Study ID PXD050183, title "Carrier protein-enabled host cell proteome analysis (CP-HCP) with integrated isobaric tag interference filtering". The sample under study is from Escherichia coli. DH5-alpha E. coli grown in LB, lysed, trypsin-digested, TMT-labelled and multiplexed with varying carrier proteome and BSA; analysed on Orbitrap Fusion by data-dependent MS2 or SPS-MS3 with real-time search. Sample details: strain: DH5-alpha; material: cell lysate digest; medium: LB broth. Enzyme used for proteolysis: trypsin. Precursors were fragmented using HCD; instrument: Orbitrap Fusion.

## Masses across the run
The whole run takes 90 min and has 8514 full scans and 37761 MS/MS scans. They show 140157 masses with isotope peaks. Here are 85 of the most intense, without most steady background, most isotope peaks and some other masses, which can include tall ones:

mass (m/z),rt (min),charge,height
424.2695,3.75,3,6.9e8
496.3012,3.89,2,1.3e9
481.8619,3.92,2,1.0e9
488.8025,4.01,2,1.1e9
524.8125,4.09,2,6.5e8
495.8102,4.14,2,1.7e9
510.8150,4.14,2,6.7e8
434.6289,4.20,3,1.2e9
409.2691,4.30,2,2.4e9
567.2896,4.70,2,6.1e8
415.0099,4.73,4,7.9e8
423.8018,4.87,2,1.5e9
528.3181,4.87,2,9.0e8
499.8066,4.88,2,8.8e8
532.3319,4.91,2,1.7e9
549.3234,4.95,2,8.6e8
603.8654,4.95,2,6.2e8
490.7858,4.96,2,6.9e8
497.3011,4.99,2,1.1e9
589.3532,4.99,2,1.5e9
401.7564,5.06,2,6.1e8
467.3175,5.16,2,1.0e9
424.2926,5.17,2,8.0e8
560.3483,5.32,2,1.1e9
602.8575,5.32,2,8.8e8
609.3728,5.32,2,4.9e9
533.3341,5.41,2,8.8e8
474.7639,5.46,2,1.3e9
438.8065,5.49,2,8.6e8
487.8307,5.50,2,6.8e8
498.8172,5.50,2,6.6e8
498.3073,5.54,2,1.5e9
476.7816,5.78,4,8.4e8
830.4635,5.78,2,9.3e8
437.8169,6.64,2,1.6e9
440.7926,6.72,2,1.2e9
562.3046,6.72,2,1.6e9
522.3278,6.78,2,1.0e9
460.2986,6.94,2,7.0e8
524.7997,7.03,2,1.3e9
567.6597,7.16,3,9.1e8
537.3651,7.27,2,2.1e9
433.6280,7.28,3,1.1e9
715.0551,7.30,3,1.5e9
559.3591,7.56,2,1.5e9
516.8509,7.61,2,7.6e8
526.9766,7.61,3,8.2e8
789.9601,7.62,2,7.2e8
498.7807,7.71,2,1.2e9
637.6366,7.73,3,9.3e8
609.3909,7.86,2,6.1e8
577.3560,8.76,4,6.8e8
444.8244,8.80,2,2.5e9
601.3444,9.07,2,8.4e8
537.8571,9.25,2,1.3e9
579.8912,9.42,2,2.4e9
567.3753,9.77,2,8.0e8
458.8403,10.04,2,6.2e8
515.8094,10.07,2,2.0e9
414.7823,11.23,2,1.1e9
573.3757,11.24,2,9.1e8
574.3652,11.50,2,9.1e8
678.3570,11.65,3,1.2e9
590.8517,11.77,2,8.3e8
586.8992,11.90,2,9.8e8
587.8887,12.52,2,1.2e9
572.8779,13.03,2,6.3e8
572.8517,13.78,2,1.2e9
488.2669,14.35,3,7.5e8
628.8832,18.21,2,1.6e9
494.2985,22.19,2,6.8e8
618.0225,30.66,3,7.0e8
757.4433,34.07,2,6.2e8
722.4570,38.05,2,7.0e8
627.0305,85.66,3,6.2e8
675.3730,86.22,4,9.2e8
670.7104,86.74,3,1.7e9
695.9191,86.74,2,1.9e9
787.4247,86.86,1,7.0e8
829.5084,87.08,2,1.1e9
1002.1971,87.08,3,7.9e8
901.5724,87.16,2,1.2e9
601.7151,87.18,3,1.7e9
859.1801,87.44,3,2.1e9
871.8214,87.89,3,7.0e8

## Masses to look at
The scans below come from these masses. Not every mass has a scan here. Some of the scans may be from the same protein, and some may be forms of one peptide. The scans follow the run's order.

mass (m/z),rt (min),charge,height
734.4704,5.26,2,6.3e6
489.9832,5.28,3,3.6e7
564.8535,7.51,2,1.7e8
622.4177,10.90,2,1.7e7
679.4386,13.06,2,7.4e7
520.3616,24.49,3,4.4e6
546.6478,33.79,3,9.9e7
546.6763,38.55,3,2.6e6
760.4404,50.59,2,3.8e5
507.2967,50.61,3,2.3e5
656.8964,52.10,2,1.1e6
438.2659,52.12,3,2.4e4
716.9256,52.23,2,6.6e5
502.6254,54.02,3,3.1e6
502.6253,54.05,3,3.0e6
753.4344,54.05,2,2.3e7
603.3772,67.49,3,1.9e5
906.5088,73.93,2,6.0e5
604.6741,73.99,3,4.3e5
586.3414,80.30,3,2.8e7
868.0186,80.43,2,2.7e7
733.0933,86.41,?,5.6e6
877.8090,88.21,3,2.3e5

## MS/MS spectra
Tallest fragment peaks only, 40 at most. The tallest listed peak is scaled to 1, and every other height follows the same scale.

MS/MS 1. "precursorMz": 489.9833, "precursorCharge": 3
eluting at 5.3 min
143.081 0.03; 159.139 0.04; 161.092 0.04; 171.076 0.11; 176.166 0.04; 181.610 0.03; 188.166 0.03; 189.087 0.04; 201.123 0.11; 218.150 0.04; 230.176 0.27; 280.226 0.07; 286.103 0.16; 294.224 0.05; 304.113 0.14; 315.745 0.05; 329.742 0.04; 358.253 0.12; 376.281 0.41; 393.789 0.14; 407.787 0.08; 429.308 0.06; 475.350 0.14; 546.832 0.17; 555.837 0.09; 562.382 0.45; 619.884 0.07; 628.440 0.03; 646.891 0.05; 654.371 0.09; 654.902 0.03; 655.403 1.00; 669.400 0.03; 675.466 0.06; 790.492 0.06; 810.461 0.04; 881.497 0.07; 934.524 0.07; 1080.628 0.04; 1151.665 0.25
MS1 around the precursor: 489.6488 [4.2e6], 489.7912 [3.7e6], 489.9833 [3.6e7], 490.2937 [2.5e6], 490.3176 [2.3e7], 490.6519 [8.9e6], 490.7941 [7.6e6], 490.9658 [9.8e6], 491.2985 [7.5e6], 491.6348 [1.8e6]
Ranking:
#1 (+229.16)-K(+229.16)AGVYDK(+229.16) (secure)
Ions assigned:
143.081 0.03 = unknown; 159.139 0.04 = unknown; 161.092 0.04 = unknown; 171.076 0.11 = unknown; 176.166 0.04 = unknown; 181.610 0.03 = unknown; 188.166 0.03 = unknown; 189.087 0.04 = unknown; 201.123 0.11 = unknown; 218.150 0.04 = unknown; 230.176 0.27 = unknown; 280.226 0.07 = unknown; 286.103 0.16 = unknown; 294.224 0.05 = b(1) 2+; 304.113 0.14 = unknown; 315.745 0.05 = unknown; 329.742 0.04 = b(2) 2+; 358.253 0.12 = b(3) 2+; 376.281 0.41 = y(1); 393.789 0.14 = unknown; 407.787 0.08 = b(4) 2+; 429.308 0.06 = unknown; 475.350 0.14 = unknown; 546.832 0.17 = b(6) 2+; 555.837 0.09 = unknown; 562.382 0.45 = unknown; 619.884 0.07 = unknown; 628.440 0.03 = unknown; 646.891 0.05 = unknown; 654.371 0.09 = y(3); 654.902 0.03 = unknown; 655.403 1.00 = unknown; 669.400 0.03 = unknown; 675.466 0.06 = unknown; 790.492 0.06 = unknown; 810.461 0.04 = y(5); 881.497 0.07 = y(6); 934.524 0.07 = unknown; 1080.628 0.04 = unknown; 1151.665 0.25 = unknown

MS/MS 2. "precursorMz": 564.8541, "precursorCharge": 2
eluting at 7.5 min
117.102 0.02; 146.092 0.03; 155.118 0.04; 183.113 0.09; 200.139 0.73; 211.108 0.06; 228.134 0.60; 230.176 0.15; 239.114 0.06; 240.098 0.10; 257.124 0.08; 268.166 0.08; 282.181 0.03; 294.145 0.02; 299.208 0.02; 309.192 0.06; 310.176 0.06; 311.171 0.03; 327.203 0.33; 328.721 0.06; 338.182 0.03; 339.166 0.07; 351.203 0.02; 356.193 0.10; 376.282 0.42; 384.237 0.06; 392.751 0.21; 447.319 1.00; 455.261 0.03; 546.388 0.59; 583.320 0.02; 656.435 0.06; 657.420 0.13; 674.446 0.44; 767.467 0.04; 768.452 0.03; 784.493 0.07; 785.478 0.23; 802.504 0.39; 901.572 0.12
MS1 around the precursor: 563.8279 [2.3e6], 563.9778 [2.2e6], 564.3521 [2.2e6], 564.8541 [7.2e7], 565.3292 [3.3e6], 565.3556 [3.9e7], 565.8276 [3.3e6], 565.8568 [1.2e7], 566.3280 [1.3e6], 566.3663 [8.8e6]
Ranking:
#1 NLVQQVAK(+229.16) (secure)
Ions assigned:
117.102 0.02 = unknown; 146.092 0.03 = unknown; 155.118 0.04 = unknown; 183.113 0.09 = unknown; 200.139 0.73 = a(2); 211.108 0.06 = b(2)-NH3; 228.134 0.60 = b(2); 230.176 0.15 = unknown; 239.114 0.06 = unknown; 240.098 0.10 = unknown; 257.124 0.08 = internal QQ; 268.166 0.08 = unknown; 282.181 0.03 = unknown; 294.145 0.02 = unknown; 299.208 0.02 = a(3); 309.192 0.06 = b(3)-H2O; 310.176 0.06 = b(3)-NH3; 311.171 0.03 = unknown; 327.203 0.33 = b(3); 328.721 0.06 = unknown; 338.182 0.03 = unknown; 339.166 0.07 = unknown; 351.203 0.02 = unknown; 356.193 0.10 = internal VQQ; 376.282 0.42 = y(1); 384.237 0.06 = unknown; 392.751 0.21 = unknown; 447.319 1.00 = y(2); 455.261 0.03 = b(4); 546.388 0.59 = y(3); 583.320 0.02 = b(5); 656.435 0.06 = y(4)-H2O; 657.420 0.13 = y(4)-NH3; 674.446 0.44 = y(4); 767.467 0.04 = unknown; 768.452 0.03 = unknown; 784.493 0.07 = unknown; 785.478 0.23 = y(5)-NH3; 802.504 0.39 = y(5); 901.572 0.12 = y(6)

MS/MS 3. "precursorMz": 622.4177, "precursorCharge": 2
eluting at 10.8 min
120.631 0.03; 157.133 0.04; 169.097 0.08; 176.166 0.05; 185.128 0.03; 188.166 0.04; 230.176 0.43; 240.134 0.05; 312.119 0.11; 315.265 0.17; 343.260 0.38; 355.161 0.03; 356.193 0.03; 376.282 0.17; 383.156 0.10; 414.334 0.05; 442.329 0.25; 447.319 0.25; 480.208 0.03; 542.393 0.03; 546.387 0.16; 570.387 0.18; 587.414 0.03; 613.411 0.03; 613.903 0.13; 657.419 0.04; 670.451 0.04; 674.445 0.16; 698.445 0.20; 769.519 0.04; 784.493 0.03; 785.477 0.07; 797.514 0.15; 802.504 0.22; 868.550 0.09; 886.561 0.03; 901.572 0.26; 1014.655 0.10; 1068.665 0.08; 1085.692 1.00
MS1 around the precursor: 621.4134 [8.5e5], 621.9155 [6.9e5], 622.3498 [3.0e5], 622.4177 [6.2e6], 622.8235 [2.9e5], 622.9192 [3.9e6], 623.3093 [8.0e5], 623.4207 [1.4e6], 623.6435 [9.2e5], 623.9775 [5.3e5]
Compared with scan 2, this peptide measures about 115.13 Da heavier. Recurring here: that scan's y(1), y(2), y(3), y(4), y(5) and y(6). Shifted by that mass: scan 2's b(2) to 343.260 (b(1) here), b(3) to 442.329 (b(2) here), b(4) to 570.387 (b(3) here), b(5) to 698.445 (b(4) here).
Ranking:
#1 (+229.16)-LVQQVAK(+229.16) (secure)
Ions assigned:
120.631 0.03 = unknown; 157.133 0.04 = unknown; 169.097 0.08 = unknown; 176.166 0.05 = unknown; 185.128 0.03 = unknown; 188.166 0.04 = unknown; 230.176 0.43 = unknown; 240.134 0.05 = unknown; 312.119 0.11 = unknown; 315.265 0.17 = a(1); 343.260 0.38 = b(1); 355.161 0.03 = unknown; 356.193 0.03 = unknown; 376.282 0.17 = y(1); 383.156 0.10 = unknown; 414.334 0.05 = a(2); 442.329 0.25 = b(2); 447.319 0.25 = y(2); 480.208 0.03 = unknown; 542.393 0.03 = a(3); 546.387 0.16 = y(3); 570.387 0.18 = b(3); 587.414 0.03 = unknown; 613.411 0.03 = parent-H2O 2+; 613.903 0.13 = parent-NH3 2+; 657.419 0.04 = y(4)-NH3; 670.451 0.04 = a(4); 674.445 0.16 = y(4); 698.445 0.20 = b(4); 769.519 0.04 = a(5); 784.493 0.03 = unknown; 785.477 0.07 = y(5)-NH3; 797.514 0.15 = b(5); 802.504 0.22 = y(5); 868.550 0.09 = b(6); 886.561 0.03 = unknown; 901.572 0.26 = y(6); 1014.655 0.10 = unknown; 1068.665 0.08 = unknown; 1085.692 1.00 = unknown

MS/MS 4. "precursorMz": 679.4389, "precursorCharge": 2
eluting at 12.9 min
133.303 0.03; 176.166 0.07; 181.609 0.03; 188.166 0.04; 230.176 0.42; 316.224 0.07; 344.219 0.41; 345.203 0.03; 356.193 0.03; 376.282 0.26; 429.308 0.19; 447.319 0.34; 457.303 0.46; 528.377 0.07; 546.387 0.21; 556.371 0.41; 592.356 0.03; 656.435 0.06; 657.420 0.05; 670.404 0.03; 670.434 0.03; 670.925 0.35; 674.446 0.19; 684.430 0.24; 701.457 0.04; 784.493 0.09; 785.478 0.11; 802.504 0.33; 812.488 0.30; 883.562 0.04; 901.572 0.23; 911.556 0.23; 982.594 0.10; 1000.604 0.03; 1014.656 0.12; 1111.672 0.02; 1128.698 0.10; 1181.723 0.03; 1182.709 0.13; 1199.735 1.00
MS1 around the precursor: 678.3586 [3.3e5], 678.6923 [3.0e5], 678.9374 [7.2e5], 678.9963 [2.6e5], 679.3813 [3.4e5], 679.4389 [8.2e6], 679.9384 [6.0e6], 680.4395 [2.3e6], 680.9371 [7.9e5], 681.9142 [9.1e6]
Against scan 2, the neutral mass is about 229.17 Da heavier. The peaks in common include that scan's y(1), y(2), y(3), y(4), y(5) and y(6). Moved by the same mass: that scan's b(2) to 457.303, b(3) to 556.371, b(4) to 684.430, b(5) to 812.488.
Ranking:
#1 (+229.16)-NLVQQVAK(+229.16) (secure)
Ions assigned:
133.303 0.03 = unknown; 176.166 0.07 = unknown; 181.609 0.03 = unknown; 188.166 0.04 = unknown; 230.176 0.42 = unknown; 316.224 0.07 = a(1); 344.219 0.41 = b(1); 345.203 0.03 = unknown; 356.193 0.03 = unknown; 376.282 0.26 = y(1); 429.308 0.19 = a(2); 447.319 0.34 = y(2); 457.303 0.46 = b(2); 528.377 0.07 = a(3); 546.387 0.21 = y(3); 556.371 0.41 = b(3); 592.356 0.03 = unknown; 656.435 0.06 = y(4)-H2O; 657.420 0.05 = y(4)-NH3; 670.404 0.03 = unknown; 670.434 0.03 = parent-H2O 2+; 670.925 0.35 = parent-NH3 2+; 674.446 0.19 = y(4); 684.430 0.24 = b(4); 701.457 0.04 = unknown; 784.493 0.09 = a(5); 785.478 0.11 = y(5)-NH3; 802.504 0.33 = y(5); 812.488 0.30 = b(5); 883.562 0.04 = a(6); 901.572 0.23 = y(6); 911.556 0.23 = b(6); 982.594 0.10 = b(7); 1000.604 0.03 = unknown; 1014.656 0.12 = y(7); 1111.672 0.02 = unknown; 1128.698 0.10 = unknown; 1181.723 0.03 = unknown; 1182.709 0.13 = unknown; 1199.735 1.00 = unknown

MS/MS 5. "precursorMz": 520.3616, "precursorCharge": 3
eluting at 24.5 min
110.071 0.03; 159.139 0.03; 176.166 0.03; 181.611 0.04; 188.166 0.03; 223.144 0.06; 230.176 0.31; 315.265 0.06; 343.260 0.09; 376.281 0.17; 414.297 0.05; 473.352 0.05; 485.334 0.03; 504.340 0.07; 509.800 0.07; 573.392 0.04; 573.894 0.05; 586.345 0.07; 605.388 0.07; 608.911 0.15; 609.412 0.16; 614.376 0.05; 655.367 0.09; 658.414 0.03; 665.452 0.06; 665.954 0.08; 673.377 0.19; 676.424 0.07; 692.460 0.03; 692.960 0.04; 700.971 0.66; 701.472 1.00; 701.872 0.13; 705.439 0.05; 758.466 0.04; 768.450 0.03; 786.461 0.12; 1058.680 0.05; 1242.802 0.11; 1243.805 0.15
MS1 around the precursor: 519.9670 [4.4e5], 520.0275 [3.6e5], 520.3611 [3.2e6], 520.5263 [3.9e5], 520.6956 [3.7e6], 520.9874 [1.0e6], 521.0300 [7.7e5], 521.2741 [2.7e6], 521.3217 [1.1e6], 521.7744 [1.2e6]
Ranking:
#1 (+229.16)-IAAEVLK(+229.16)K(+229.16) (favoured)
Ions assigned:
110.071 0.03 = unknown; 159.139 0.03 = unknown; 176.166 0.03 = unknown; 181.611 0.04 = unknown; 188.166 0.03 = unknown; 223.144 0.06 = unknown; 230.176 0.31 = unknown; 315.265 0.06 = a(1); 343.260 0.09 = b(1); 376.281 0.17 = y(1); 414.297 0.05 = b(2); 473.352 0.05 = y(4) 2+; 485.334 0.03 = b(3); 504.340 0.07 = unknown; 509.800 0.07 = unknown; 573.392 0.04 = y(6) 2+; 573.894 0.05 = y(6) 2+ 13C; 586.345 0.07 = unknown; 605.388 0.07 = unknown; 608.911 0.15 = y(7) 2+; 609.412 0.16 = y(7) 2+ 13C; 614.376 0.05 = b(4); 655.367 0.09 = unknown; 658.414 0.03 = unknown; 665.452 0.06 = unknown; 665.954 0.08 = unknown; 673.377 0.19 = unknown; 676.424 0.07 = unknown; 692.460 0.03 = unknown; 692.960 0.04 = unknown; 700.971 0.66 = unknown; 701.472 1.00 = unknown; 701.872 0.13 = unknown; 705.439 0.05 = unknown; 758.466 0.04 = unknown; 768.450 0.03 = unknown; 786.461 0.12 = unknown; 1058.680 0.05 = unknown; 1242.802 0.11 = unknown; 1243.805 0.15 = unknown

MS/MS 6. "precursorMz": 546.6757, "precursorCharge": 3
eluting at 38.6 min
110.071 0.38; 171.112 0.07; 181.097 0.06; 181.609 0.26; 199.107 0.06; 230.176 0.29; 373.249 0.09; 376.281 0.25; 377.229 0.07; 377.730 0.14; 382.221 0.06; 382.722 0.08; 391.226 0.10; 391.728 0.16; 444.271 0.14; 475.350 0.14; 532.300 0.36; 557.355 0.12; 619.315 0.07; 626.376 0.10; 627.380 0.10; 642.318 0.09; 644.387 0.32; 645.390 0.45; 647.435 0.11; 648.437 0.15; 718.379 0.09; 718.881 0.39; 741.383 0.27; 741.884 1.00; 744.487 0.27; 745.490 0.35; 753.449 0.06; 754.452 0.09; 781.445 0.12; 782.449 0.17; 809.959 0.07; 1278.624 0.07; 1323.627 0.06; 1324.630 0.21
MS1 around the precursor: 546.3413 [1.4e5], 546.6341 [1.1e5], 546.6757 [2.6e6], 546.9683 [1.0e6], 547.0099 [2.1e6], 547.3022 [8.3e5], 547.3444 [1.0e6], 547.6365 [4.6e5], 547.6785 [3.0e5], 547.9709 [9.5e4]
Ranking:
#1 (+229.16)-VDLSHIPTAVK(+229.16) (secure)
Ions assigned:
110.071 0.38 = imm(H); 171.112 0.07 = unknown; 181.097 0.06 = unknown; 181.609 0.26 = unknown; 199.107 0.06 = unknown; 230.176 0.29 = unknown; 373.249 0.09 = unknown; 376.281 0.25 = y(1); 377.229 0.07 = unknown; 377.730 0.14 = unknown; 382.221 0.06 = b(5)-H2O 2+; 382.722 0.08 = unknown; 391.226 0.10 = b(5) 2+; 391.728 0.16 = unknown; 444.271 0.14 = b(2); 475.350 0.14 = y(2); 532.300 0.36 = unknown; 557.355 0.12 = b(3); 619.315 0.07 = unknown; 626.376 0.10 = b(4)-H2O; 627.380 0.10 = unknown; 642.318 0.09 = unknown; 644.387 0.32 = b(4); 645.390 0.45 = unknown; 647.435 0.11 = y(4); 648.437 0.15 = unknown; 718.379 0.09 = unknown; 718.881 0.39 = unknown; 741.383 0.27 = unknown; 741.884 1.00 = unknown; 744.487 0.27 = y(5); 745.490 0.35 = unknown; 753.449 0.06 = a(5); 754.452 0.09 = unknown; 781.445 0.12 = b(5); 782.449 0.17 = unknown; 809.959 0.07 = unknown; 1278.624 0.07 = unknown; 1323.627 0.06 = unknown; 1324.630 0.21 = unknown

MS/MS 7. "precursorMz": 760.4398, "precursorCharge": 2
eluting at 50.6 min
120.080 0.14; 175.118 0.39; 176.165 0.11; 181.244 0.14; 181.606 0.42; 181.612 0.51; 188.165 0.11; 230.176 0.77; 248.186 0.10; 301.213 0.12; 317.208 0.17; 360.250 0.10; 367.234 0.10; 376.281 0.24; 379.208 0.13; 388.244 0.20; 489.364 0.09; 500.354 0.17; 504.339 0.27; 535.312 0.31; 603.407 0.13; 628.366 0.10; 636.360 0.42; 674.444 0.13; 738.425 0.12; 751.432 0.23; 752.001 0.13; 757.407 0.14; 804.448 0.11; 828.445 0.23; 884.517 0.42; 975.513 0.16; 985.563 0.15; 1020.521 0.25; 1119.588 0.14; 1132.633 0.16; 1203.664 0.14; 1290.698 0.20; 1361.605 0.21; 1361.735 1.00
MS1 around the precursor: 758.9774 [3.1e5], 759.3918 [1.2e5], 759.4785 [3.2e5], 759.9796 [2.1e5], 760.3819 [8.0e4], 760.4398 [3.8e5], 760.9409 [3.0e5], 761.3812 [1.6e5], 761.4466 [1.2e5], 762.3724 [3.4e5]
Ranking:
#1 (+229.16)-SAFTPASEVLLR (secure)
Ions assigned:
120.080 0.14 = imm(F); 175.118 0.39 = y(1); 176.165 0.11 = unknown; 181.244 0.14 = unknown; 181.606 0.42 = unknown; 181.612 0.51 = unknown; 188.165 0.11 = unknown; 230.176 0.77 = unknown; 248.186 0.10 = unknown; 301.213 0.12 = unknown; 317.208 0.17 = b(1); 360.250 0.10 = a(2); 367.234 0.10 = unknown; 376.281 0.24 = unknown; 379.208 0.13 = unknown; 388.244 0.20 = b(2); 489.364 0.09 = unknown; 500.354 0.17 = y(4); 504.339 0.27 = unknown; 535.312 0.31 = b(3); 603.407 0.13 = unknown; 628.366 0.10 = unknown; 636.360 0.42 = b(4); 674.444 0.13 = unknown; 738.425 0.12 = unknown; 751.432 0.23 = parent-H2O 2+; 752.001 0.13 = unknown; 757.407 0.14 = unknown; 804.448 0.11 = b(6); 828.445 0.23 = unknown; 884.517 0.42 = y(8); 975.513 0.16 = unknown; 985.563 0.15 = y(9); 1020.521 0.25 = b(8); 1119.588 0.14 = b(9); 1132.633 0.16 = y(10); 1203.664 0.14 = y(11); 1290.698 0.20 = unknown; 1361.605 0.21 = unknown; 1361.735 1.00 = unknown

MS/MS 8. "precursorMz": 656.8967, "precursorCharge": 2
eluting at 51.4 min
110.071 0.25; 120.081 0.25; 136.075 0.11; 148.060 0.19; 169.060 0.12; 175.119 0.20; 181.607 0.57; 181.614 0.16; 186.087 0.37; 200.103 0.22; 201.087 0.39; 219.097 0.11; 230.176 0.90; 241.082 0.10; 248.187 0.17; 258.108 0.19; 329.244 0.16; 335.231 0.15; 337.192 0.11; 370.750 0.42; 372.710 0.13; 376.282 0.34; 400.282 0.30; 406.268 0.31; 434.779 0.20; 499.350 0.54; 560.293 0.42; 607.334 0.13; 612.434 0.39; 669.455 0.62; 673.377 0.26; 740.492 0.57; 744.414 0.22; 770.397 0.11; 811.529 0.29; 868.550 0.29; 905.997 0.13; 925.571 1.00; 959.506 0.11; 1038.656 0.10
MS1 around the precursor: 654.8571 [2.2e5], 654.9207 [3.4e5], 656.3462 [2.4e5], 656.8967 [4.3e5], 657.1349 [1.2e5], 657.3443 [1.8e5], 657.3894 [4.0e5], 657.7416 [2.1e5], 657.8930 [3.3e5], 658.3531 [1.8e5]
Ranking:
#1 (+229.16)-VAVLGAAGGIGQA (secure)
Ions assigned:
110.071 0.25 = unknown; 120.081 0.25 = unknown; 136.075 0.11 = unknown; 148.060 0.19 = unknown; 169.060 0.12 = unknown; 175.119 0.20 = unknown; 181.607 0.57 = unknown; 181.614 0.16 = unknown; 186.087 0.37 = internal GQ; 200.103 0.22 = y(2)-H2O; 201.087 0.39 = y(2)-NH3; 219.097 0.11 = unknown; 230.176 0.90 = unknown; 241.082 0.10 = unknown; 248.187 0.17 = unknown; 258.108 0.19 = y(3)-NH3; 329.244 0.16 = b(1); 335.231 0.15 = unknown; 337.192 0.11 = unknown; 370.750 0.42 = unknown; 372.710 0.13 = unknown; 376.282 0.34 = unknown; 400.282 0.30 = b(2); 406.268 0.31 = unknown; 434.779 0.20 = unknown; 499.350 0.54 = b(3); 560.293 0.42 = unknown; 607.334 0.13 = unknown; 612.434 0.39 = b(4); 669.455 0.62 = b(5); 673.377 0.26 = unknown; 740.492 0.57 = b(6); 744.414 0.22 = unknown; 770.397 0.11 = unknown; 811.529 0.29 = b(7); 868.550 0.29 = b(8); 905.997 0.13 = unknown; 925.571 1.00 = b(9); 959.506 0.11 = unknown; 1038.656 0.10 = b(10)

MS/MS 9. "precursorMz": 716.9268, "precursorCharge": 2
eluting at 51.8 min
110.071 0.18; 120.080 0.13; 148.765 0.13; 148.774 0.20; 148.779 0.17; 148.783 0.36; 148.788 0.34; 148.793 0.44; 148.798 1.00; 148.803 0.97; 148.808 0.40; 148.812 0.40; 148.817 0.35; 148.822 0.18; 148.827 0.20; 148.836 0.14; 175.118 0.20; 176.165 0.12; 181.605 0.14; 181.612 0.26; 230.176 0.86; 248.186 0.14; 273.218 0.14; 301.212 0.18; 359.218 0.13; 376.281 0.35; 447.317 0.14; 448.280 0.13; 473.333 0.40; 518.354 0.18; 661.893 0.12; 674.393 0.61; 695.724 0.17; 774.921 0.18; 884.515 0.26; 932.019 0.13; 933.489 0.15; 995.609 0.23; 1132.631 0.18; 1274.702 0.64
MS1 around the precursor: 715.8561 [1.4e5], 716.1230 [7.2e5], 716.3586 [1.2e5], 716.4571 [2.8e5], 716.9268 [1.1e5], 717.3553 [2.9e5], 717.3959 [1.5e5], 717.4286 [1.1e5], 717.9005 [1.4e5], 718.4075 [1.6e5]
Relative to scan 7, this peptide measures about 87.03 Da lighter. Shared peaks include that scan's y(1), y(8) and y(10). Shifted by that mass: that scan's b(2) to 301.212 (b(1) here), b(3) to 448.280 (b(2) here), b(8) to 933.489 (b(7) here).
Ranking:
#1 (+229.16)-AFTPASEVLLR (favoured)
Ions assigned:
110.071 0.18 = unknown; 120.080 0.13 = imm(F); 148.765 0.13 = unknown; 148.774 0.20 = unknown; 148.779 0.17 = unknown; 148.783 0.36 = unknown; 148.788 0.34 = unknown; 148.793 0.44 = unknown; 148.798 1.00 = unknown; 148.803 0.97 = unknown; 148.808 0.40 = unknown; 148.812 0.40 = unknown; 148.817 0.35 = unknown; 148.822 0.18 = unknown; 148.827 0.20 = unknown; 148.836 0.14 = unknown; 175.118 0.20 = y(1); 176.165 0.12 = unknown; 181.605 0.14 = unknown; 181.612 0.26 = unknown; 230.176 0.86 = unknown; 248.186 0.14 = unknown; 273.218 0.14 = a(1); 301.212 0.18 = b(1); 359.218 0.13 = unknown; 376.281 0.35 = unknown; 447.317 0.14 = unknown; 448.280 0.13 = b(2); 473.333 0.40 = unknown; 518.354 0.18 = unknown; 661.893 0.12 = unknown; 674.393 0.61 = unknown; 695.724 0.17 = unknown; 774.921 0.18 = unknown; 884.515 0.26 = y(8); 932.019 0.13 = unknown; 933.489 0.15 = b(7); 995.609 0.23 = unknown; 1132.631 0.18 = y(10); 1274.702 0.64 = unknown

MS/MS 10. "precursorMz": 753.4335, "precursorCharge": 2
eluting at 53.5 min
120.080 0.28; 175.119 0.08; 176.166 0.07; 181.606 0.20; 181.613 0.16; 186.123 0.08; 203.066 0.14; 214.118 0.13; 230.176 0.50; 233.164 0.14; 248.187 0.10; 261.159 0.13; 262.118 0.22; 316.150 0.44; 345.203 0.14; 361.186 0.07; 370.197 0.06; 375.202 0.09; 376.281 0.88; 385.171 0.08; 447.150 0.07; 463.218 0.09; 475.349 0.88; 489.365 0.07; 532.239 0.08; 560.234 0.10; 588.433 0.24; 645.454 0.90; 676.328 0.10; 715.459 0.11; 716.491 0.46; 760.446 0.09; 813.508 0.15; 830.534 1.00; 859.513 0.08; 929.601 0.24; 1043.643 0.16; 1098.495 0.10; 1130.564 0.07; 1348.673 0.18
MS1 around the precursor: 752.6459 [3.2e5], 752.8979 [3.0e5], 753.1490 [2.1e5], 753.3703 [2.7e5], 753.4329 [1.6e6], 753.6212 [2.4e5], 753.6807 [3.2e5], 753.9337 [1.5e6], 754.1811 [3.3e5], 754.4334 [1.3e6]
Ranking:
#1 SDLFNVNAGIVK(+229.16) (secure)
Ions assigned:
120.080 0.28 = imm(F); 175.119 0.08 = unknown; 176.166 0.07 = unknown; 181.606 0.20 = unknown; 181.613 0.16 = unknown; 186.123 0.08 = internal NV-CO; 203.066 0.14 = b(2); 214.118 0.13 = internal NV; 230.176 0.50 = unknown; 233.164 0.14 = internal LF-CO; 248.187 0.10 = unknown; 261.159 0.13 = internal LF; 262.118 0.22 = internal FN; 316.150 0.44 = b(3); 345.203 0.14 = unknown; 361.186 0.07 = internal FNV; 370.197 0.06 = unknown; 375.202 0.09 = internal LFN; 376.281 0.88 = y(1); 385.171 0.08 = unknown; 447.150 0.07 = unknown; 463.218 0.09 = b(4); 475.349 0.88 = y(2); 489.365 0.07 = unknown; 532.239 0.08 = unknown; 560.234 0.10 = b(5)-NH3; 588.433 0.24 = y(3); 645.454 0.90 = y(4); 676.328 0.10 = b(6); 715.459 0.11 = unknown; 716.491 0.46 = y(5); 760.446 0.09 = unknown; 813.508 0.15 = y(6)-NH3; 830.534 1.00 = y(6); 859.513 0.08 = unknown; 929.601 0.24 = y(7); 1043.643 0.16 = y(8); 1098.495 0.10 = unknown; 1130.564 0.07 = b(11); 1348.673 0.18 = unknown

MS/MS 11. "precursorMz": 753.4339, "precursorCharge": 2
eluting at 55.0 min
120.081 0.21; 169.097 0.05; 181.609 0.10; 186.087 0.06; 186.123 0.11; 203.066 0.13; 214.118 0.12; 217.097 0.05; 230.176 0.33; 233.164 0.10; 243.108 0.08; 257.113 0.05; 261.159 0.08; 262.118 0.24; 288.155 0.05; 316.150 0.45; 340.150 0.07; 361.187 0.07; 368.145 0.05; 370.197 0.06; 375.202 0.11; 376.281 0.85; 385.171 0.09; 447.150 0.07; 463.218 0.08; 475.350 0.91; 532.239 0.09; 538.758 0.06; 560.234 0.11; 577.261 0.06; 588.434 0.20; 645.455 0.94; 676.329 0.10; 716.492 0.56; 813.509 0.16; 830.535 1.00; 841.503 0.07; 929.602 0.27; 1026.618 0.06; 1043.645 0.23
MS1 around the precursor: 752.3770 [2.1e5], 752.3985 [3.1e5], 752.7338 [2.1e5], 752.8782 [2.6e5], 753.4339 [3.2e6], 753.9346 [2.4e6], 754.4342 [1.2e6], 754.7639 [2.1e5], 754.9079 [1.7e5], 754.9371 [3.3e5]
Same precursor as scan 10, but 2 min later. Recurring here: that scan's y(1), y(2), y(3), y(4), y(5), y(6), y(7) and y(8).
Ranking:
#1 SDLFNVNAGIVK(+229.16) (secure)
Ions assigned:
120.081 0.21 = imm(F); 169.097 0.05 = unknown; 181.609 0.10 = unknown; 186.087 0.06 = internal NA; 186.123 0.11 = internal NV-CO; 203.066 0.13 = b(2); 214.118 0.12 = internal NV; 217.097 0.05 = unknown; 230.176 0.33 = unknown; 233.164 0.10 = internal LF-CO; 243.108 0.08 = internal NAG; 257.113 0.05 = unknown; 261.159 0.08 = internal LF; 262.118 0.24 = internal FN; 288.155 0.05 = a(3); 316.150 0.45 = b(3); 340.150 0.07 = unknown; 361.187 0.07 = internal FNV; 368.145 0.05 = unknown; 370.197 0.06 = unknown; 375.202 0.11 = internal LFN; 376.281 0.85 = y(1); 385.171 0.09 = unknown; 447.150 0.07 = unknown; 463.218 0.08 = b(4); 475.350 0.91 = y(2); 532.239 0.09 = unknown; 538.758 0.06 = unknown; 560.234 0.11 = b(5)-NH3; 577.261 0.06 = b(5); 588.434 0.20 = y(3); 645.455 0.94 = y(4); 676.329 0.10 = b(6); 716.492 0.56 = y(5); 813.509 0.16 = y(6)-NH3; 830.535 1.00 = y(6); 841.503 0.07 = unknown; 929.602 0.27 = y(7); 1026.618 0.06 = y(8)-NH3; 1043.645 0.23 = y(8)

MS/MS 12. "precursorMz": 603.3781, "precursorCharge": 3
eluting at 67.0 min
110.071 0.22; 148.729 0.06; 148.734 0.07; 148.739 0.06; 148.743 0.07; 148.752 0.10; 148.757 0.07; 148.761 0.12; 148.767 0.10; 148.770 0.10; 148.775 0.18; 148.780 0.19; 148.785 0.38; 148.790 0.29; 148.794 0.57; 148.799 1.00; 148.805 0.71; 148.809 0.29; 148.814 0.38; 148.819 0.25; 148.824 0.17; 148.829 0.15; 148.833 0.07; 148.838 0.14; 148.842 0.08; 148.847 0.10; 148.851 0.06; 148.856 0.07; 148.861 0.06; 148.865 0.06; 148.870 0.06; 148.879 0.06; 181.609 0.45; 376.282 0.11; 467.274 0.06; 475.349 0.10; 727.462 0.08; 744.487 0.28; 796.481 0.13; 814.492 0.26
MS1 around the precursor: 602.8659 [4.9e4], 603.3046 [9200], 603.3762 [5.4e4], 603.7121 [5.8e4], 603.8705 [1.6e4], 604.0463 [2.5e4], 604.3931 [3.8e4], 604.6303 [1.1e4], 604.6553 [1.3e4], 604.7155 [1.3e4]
Against scan 6, the neutral mass is about 170.11 Da heavier. The peaks in common include that scan's y(1), y(2) and y(5). Shifted by that mass: scan 6's b(3) to 727.462 (b(5) here), b(4) to 814.492 (b(6) here).
Ranking:
#1 (+229.16)-VAVDLSHIPTAVK(+229.16) (favoured)
Ions assigned:
110.071 0.22 = imm(H); 148.729 0.06 = unknown; 148.734 0.07 = unknown; 148.739 0.06 = unknown; 148.743 0.07 = unknown; 148.752 0.10 = unknown; 148.757 0.07 = unknown; 148.761 0.12 = unknown; 148.767 0.10 = unknown; 148.770 0.10 = unknown; 148.775 0.18 = unknown; 148.780 0.19 = unknown; 148.785 0.38 = unknown; 148.790 0.29 = unknown; 148.794 0.57 = unknown; 148.799 1.00 = unknown; 148.805 0.71 = unknown; 148.809 0.29 = unknown; 148.814 0.38 = unknown; 148.819 0.25 = unknown; 148.824 0.17 = unknown; 148.829 0.15 = unknown; 148.833 0.07 = unknown; 148.838 0.14 = unknown; 148.842 0.08 = unknown; 148.847 0.10 = unknown; 148.851 0.06 = unknown; 148.856 0.07 = unknown; 148.861 0.06 = unknown; 148.865 0.06 = unknown; 148.870 0.06 = unknown; 148.879 0.06 = unknown; 181.609 0.45 = unknown; 376.282 0.11 = y(1); 467.274 0.06 = b(7)-H2O 2+; 475.349 0.10 = y(2); 727.462 0.08 = b(5); 744.487 0.28 = y(5); 796.481 0.13 = b(6)-H2O; 814.492 0.26 = b(6)

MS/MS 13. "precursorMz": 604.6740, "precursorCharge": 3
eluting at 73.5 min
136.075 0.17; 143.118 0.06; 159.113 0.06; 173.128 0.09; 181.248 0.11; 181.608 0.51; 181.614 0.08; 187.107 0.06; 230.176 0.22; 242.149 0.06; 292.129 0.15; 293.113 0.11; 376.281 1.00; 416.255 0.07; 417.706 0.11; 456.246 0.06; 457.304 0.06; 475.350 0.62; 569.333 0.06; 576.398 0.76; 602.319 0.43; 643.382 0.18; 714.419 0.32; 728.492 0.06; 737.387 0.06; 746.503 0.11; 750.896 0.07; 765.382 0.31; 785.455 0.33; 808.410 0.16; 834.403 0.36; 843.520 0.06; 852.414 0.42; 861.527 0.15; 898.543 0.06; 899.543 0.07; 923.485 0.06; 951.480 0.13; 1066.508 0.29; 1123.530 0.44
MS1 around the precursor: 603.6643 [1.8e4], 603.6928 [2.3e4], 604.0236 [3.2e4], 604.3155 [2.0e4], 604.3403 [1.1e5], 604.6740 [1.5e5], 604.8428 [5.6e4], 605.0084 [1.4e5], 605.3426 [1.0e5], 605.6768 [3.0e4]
Ranking:
#1 (+229.16)-WGEYSVDGLTVK(+229.16) (secure)
Ions assigned:
136.075 0.17 = imm(Y); 143.118 0.06 = unknown; 159.113 0.06 = internal SV-CO; 173.128 0.09 = unknown; 181.248 0.11 = unknown; 181.608 0.51 = unknown; 181.614 0.08 = unknown; 187.107 0.06 = internal SV; 230.176 0.22 = unknown; 242.149 0.06 = unknown; 292.129 0.15 = unknown; 293.113 0.11 = internal EY; 376.281 1.00 = y(1); 416.255 0.07 = b(1); 417.706 0.11 = unknown; 456.246 0.06 = unknown; 457.304 0.06 = unknown; 475.350 0.62 = y(2); 569.333 0.06 = unknown; 576.398 0.76 = y(3); 602.319 0.43 = b(3); 643.382 0.18 = unknown; 714.419 0.32 = unknown; 728.492 0.06 = y(5)-H2O; 737.387 0.06 = a(4); 746.503 0.11 = y(5); 750.896 0.07 = unknown; 765.382 0.31 = b(4); 785.455 0.33 = unknown; 808.410 0.16 = unknown; 834.403 0.36 = b(5)-H2O; 843.520 0.06 = y(6)-H2O; 852.414 0.42 = b(5); 861.527 0.15 = y(6); 898.543 0.06 = unknown; 899.543 0.07 = unknown; 923.485 0.06 = a(6); 951.480 0.13 = b(6); 1066.508 0.29 = b(7); 1123.530 0.44 = b(8)

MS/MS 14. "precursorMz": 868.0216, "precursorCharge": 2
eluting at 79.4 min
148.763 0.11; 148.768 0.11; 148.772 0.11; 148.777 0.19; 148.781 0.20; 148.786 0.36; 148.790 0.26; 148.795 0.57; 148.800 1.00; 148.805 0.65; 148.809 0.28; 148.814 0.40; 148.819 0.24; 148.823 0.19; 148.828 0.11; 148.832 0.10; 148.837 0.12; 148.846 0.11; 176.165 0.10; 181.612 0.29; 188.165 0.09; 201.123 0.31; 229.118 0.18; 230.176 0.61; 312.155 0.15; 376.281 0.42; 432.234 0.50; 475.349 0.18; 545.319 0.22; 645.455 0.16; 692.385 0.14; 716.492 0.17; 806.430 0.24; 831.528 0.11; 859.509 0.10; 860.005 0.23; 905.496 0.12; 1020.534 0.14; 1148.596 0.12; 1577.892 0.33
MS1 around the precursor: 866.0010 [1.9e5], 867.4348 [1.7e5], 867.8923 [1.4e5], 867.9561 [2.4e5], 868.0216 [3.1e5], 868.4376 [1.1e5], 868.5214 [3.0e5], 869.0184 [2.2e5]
Relative to scan 11, the neutral mass is about 229.18 Da heavier. Recurring here: scan 11's y(1), y(2), y(4) and y(5). Shifted by that mass: that scan's b(2) to 432.234, b(3) to 545.319, b(4) to 692.385, b(5) to 806.430, b(6) to 905.496.
Ranking:
#1 (+229.16)-SDLFNVNAGIVK(+229.16) (secure)
Ions assigned:
148.763 0.11 = unknown; 148.768 0.11 = unknown; 148.772 0.11 = unknown; 148.777 0.19 = unknown; 148.781 0.20 = unknown; 148.786 0.36 = unknown; 148.790 0.26 = unknown; 148.795 0.57 = unknown; 148.800 1.00 = unknown; 148.805 0.65 = unknown; 148.809 0.28 = unknown; 148.814 0.40 = unknown; 148.819 0.24 = unknown; 148.823 0.19 = unknown; 148.828 0.11 = unknown; 148.832 0.10 = unknown; 148.837 0.12 = unknown; 148.846 0.11 = unknown; 176.165 0.10 = unknown; 181.612 0.29 = unknown; 188.165 0.09 = unknown; 201.123 0.31 = unknown; 229.118 0.18 = unknown; 230.176 0.61 = unknown; 312.155 0.15 = unknown; 376.281 0.42 = y(1); 432.234 0.50 = b(2); 475.349 0.18 = y(2); 545.319 0.22 = b(3); 645.455 0.16 = y(4); 692.385 0.14 = b(4); 716.492 0.17 = y(5); 806.430 0.24 = b(5); 831.528 0.11 = unknown; 859.509 0.10 = parent-NH3 2+; 860.005 0.23 = unknown; 905.496 0.12 = b(6); 1020.534 0.14 = unknown; 1148.596 0.12 = unknown; 1577.892 0.33 = unknown

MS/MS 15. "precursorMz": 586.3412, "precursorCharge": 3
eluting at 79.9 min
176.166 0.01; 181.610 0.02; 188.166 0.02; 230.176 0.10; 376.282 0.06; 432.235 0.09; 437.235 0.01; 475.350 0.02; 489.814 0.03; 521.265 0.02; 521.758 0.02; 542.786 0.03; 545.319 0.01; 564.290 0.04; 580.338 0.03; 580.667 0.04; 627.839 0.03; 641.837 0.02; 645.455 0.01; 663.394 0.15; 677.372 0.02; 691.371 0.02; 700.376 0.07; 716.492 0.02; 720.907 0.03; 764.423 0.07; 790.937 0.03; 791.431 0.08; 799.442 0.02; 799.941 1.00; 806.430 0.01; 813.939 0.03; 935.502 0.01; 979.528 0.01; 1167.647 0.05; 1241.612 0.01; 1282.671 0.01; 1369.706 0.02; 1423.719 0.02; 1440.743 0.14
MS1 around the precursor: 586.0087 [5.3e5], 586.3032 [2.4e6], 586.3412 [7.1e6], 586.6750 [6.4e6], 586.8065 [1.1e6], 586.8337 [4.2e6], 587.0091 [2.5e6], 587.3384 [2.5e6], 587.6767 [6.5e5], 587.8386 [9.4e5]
Ranking: no reliable match

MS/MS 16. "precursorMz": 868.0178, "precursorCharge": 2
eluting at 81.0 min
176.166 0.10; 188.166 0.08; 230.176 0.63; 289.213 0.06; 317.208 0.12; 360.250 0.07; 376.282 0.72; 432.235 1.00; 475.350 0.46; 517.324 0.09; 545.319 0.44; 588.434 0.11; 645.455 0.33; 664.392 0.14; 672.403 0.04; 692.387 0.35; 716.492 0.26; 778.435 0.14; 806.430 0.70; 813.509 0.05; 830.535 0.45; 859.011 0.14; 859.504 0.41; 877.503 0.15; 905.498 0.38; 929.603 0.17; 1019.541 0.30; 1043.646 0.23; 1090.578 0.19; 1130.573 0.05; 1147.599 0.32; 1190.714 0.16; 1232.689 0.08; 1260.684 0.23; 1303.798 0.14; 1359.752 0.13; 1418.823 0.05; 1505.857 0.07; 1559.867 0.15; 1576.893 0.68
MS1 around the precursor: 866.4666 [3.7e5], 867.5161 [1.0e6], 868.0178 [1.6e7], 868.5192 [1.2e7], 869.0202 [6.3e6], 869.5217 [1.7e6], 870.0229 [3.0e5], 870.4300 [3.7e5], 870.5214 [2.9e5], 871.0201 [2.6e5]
The same precursor as scan 14, but 2 min later. The peaks in common include scan 14's b(3), b(4), b(5), b(6), y(1), y(2), y(4) and y(5).
Ranking:
#1 (+229.16)-SDLFNVNAGIVK(+229.16) (secure)
Ions assigned:
176.166 0.10 = unknown; 188.166 0.08 = unknown; 230.176 0.63 = unknown; 289.213 0.06 = a(1); 317.208 0.12 = b(1); 360.250 0.07 = unknown; 376.282 0.72 = y(1); 432.235 1.00 = b(2); 475.350 0.46 = y(2); 517.324 0.09 = a(3); 545.319 0.44 = b(3); 588.434 0.11 = y(3); 645.455 0.33 = y(4); 664.392 0.14 = a(4); 672.403 0.04 = unknown; 692.387 0.35 = b(4); 716.492 0.26 = y(5); 778.435 0.14 = a(5); 806.430 0.70 = b(5); 813.509 0.05 = y(6)-NH3; 830.535 0.45 = y(6); 859.011 0.14 = parent-H2O 2+; 859.504 0.41 = parent-NH3 2+; 877.503 0.15 = a(6); 905.498 0.38 = b(6); 929.603 0.17 = y(7); 1019.541 0.30 = b(7); 1043.646 0.23 = y(8); 1090.578 0.19 = b(8); 1130.573 0.05 = b(9)-NH3; 1147.599 0.32 = b(9); 1190.714 0.16 = y(9); 1232.689 0.08 = a(10); 1260.684 0.23 = b(10); 1303.798 0.14 = y(10); 1359.752 0.13 = b(11); 1418.823 0.05 = y(11); 1505.857 0.07 = unknown; 1559.867 0.15 = unknown; 1576.893 0.68 = unknown

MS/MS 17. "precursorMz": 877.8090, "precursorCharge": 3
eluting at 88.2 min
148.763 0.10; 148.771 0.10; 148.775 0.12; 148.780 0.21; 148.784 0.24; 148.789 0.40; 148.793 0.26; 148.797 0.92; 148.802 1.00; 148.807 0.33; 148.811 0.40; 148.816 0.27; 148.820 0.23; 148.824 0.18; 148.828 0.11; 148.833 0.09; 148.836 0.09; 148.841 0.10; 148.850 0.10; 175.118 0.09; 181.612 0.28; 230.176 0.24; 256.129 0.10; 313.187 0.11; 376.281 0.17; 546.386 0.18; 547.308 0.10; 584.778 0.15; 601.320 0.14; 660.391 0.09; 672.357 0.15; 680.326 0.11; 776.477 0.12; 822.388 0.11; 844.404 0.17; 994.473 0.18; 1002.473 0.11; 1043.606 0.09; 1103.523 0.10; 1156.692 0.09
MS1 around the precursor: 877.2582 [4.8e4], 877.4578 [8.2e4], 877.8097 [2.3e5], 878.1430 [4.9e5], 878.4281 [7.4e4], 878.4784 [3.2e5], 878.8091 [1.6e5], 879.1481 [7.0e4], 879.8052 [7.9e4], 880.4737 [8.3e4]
Ranking:
#1 (+229.16)-GFSGEDATPALEGADVVLISAGVAR (uncertain)
Ions assigned:
148.763 0.10 = unknown; 148.771 0.10 = unknown; 148.775 0.12 = unknown; 148.780 0.21 = unknown; 148.784 0.24 = unknown; 148.789 0.40 = unknown; 148.793 0.26 = unknown; 148.797 0.92 = unknown; 148.802 1.00 = unknown; 148.807 0.33 = unknown; 148.811 0.40 = unknown; 148.816 0.27 = unknown; 148.820 0.23 = unknown; 148.824 0.18 = unknown; 148.828 0.11 = unknown; 148.833 0.09 = unknown; 148.836 0.09 = unknown; 148.841 0.10 = unknown; 148.850 0.10 = unknown; 175.118 0.09 = y(1); 181.612 0.28 = unknown; 230.176 0.24 = unknown; 256.129 0.10 = unknown; 313.187 0.11 = unknown; 376.281 0.17 = unknown; 546.386 0.18 = unknown; 547.308 0.10 = unknown; 584.778 0.15 = unknown; 601.320 0.14 = unknown; 660.391 0.09 = unknown; 672.357 0.15 = unknown; 680.326 0.11 = unknown; 776.477 0.12 = unknown; 822.388 0.11 = b(6); 844.404 0.17 = unknown; 994.473 0.18 = b(8); 1002.473 0.11 = unknown; 1043.606 0.09 = unknown; 1103.523 0.10 = unknown; 1156.692 0.09 = unknown

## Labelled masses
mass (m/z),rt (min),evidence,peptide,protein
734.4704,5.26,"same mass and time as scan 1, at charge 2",(+229.16)-K(+229.16)AGVYDK(+229.16),mdh
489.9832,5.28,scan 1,(+229.16)-K(+229.16)AGVYDK(+229.16),mdh
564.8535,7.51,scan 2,NLVQQVAK(+229.16),mdh
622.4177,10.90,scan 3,(+229.16)-LVQQVAK(+229.16),mdh
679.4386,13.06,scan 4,(+229.16)-NLVQQVAK(+229.16),mdh
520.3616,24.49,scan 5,(+229.16)-IAAEVLK(+229.16)K(+229.16) (uncertain),"mdh, if the peptide is right"
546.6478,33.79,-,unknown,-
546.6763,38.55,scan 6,(+229.16)-VDLSHIPTAVK(+229.16),mdh
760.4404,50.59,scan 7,(+229.16)-SAFTPASEVLLR,rsmC
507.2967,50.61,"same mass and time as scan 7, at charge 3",(+229.16)-SAFTPASEVLLR,rsmC
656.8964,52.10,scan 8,(+229.16)-VAVLGAAGGIGQA,mdh
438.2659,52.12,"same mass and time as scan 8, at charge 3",(+229.16)-VAVLGAAGGIGQA,mdh
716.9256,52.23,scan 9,(+229.16)-AFTPASEVLLR (uncertain),"rsmC, if the peptide is right"
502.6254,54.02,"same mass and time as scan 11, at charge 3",SDLFNVNAGIVK(+229.16),mdh
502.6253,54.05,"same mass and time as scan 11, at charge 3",SDLFNVNAGIVK(+229.16),mdh
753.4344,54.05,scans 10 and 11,SDLFNVNAGIVK(+229.16),mdh
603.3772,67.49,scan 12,(+229.16)-VAVDLSHIPTAVK(+229.16) (uncertain),"mdh, if the peptide is right"
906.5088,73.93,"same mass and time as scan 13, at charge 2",(+229.16)-WGEYSVDGLTVK(+229.16),rsmC
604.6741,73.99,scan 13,(+229.16)-WGEYSVDGLTVK(+229.16),rsmC
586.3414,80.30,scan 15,unknown,-
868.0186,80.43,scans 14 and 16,(+229.16)-SDLFNVNAGIVK(+229.16),mdh
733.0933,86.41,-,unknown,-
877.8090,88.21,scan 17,(+229.16)-GFSGEDATPALEGADVVLISAGVAR (uncertain),"mdh, if the peptide is right"

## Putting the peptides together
- Scans 1, 2, 3, 4, 6, 8, 10, 11, 14 and 16: 6 peptides of Malate dehydrogenase (mdh, P61891). These scans cover residues 3-15, 44-54, 88-107 and 134-140 of its 312 residues. Scans 5, 12 and 17 may belong here too.
- Scans 7 and 13: 2 peptides of Ribosomal RNA small subunit methyltransferase C (rsmC, Q8X510). These scans cover residues 2-13 and 159-170 of its 343 residues. Scan 9 may belong here too.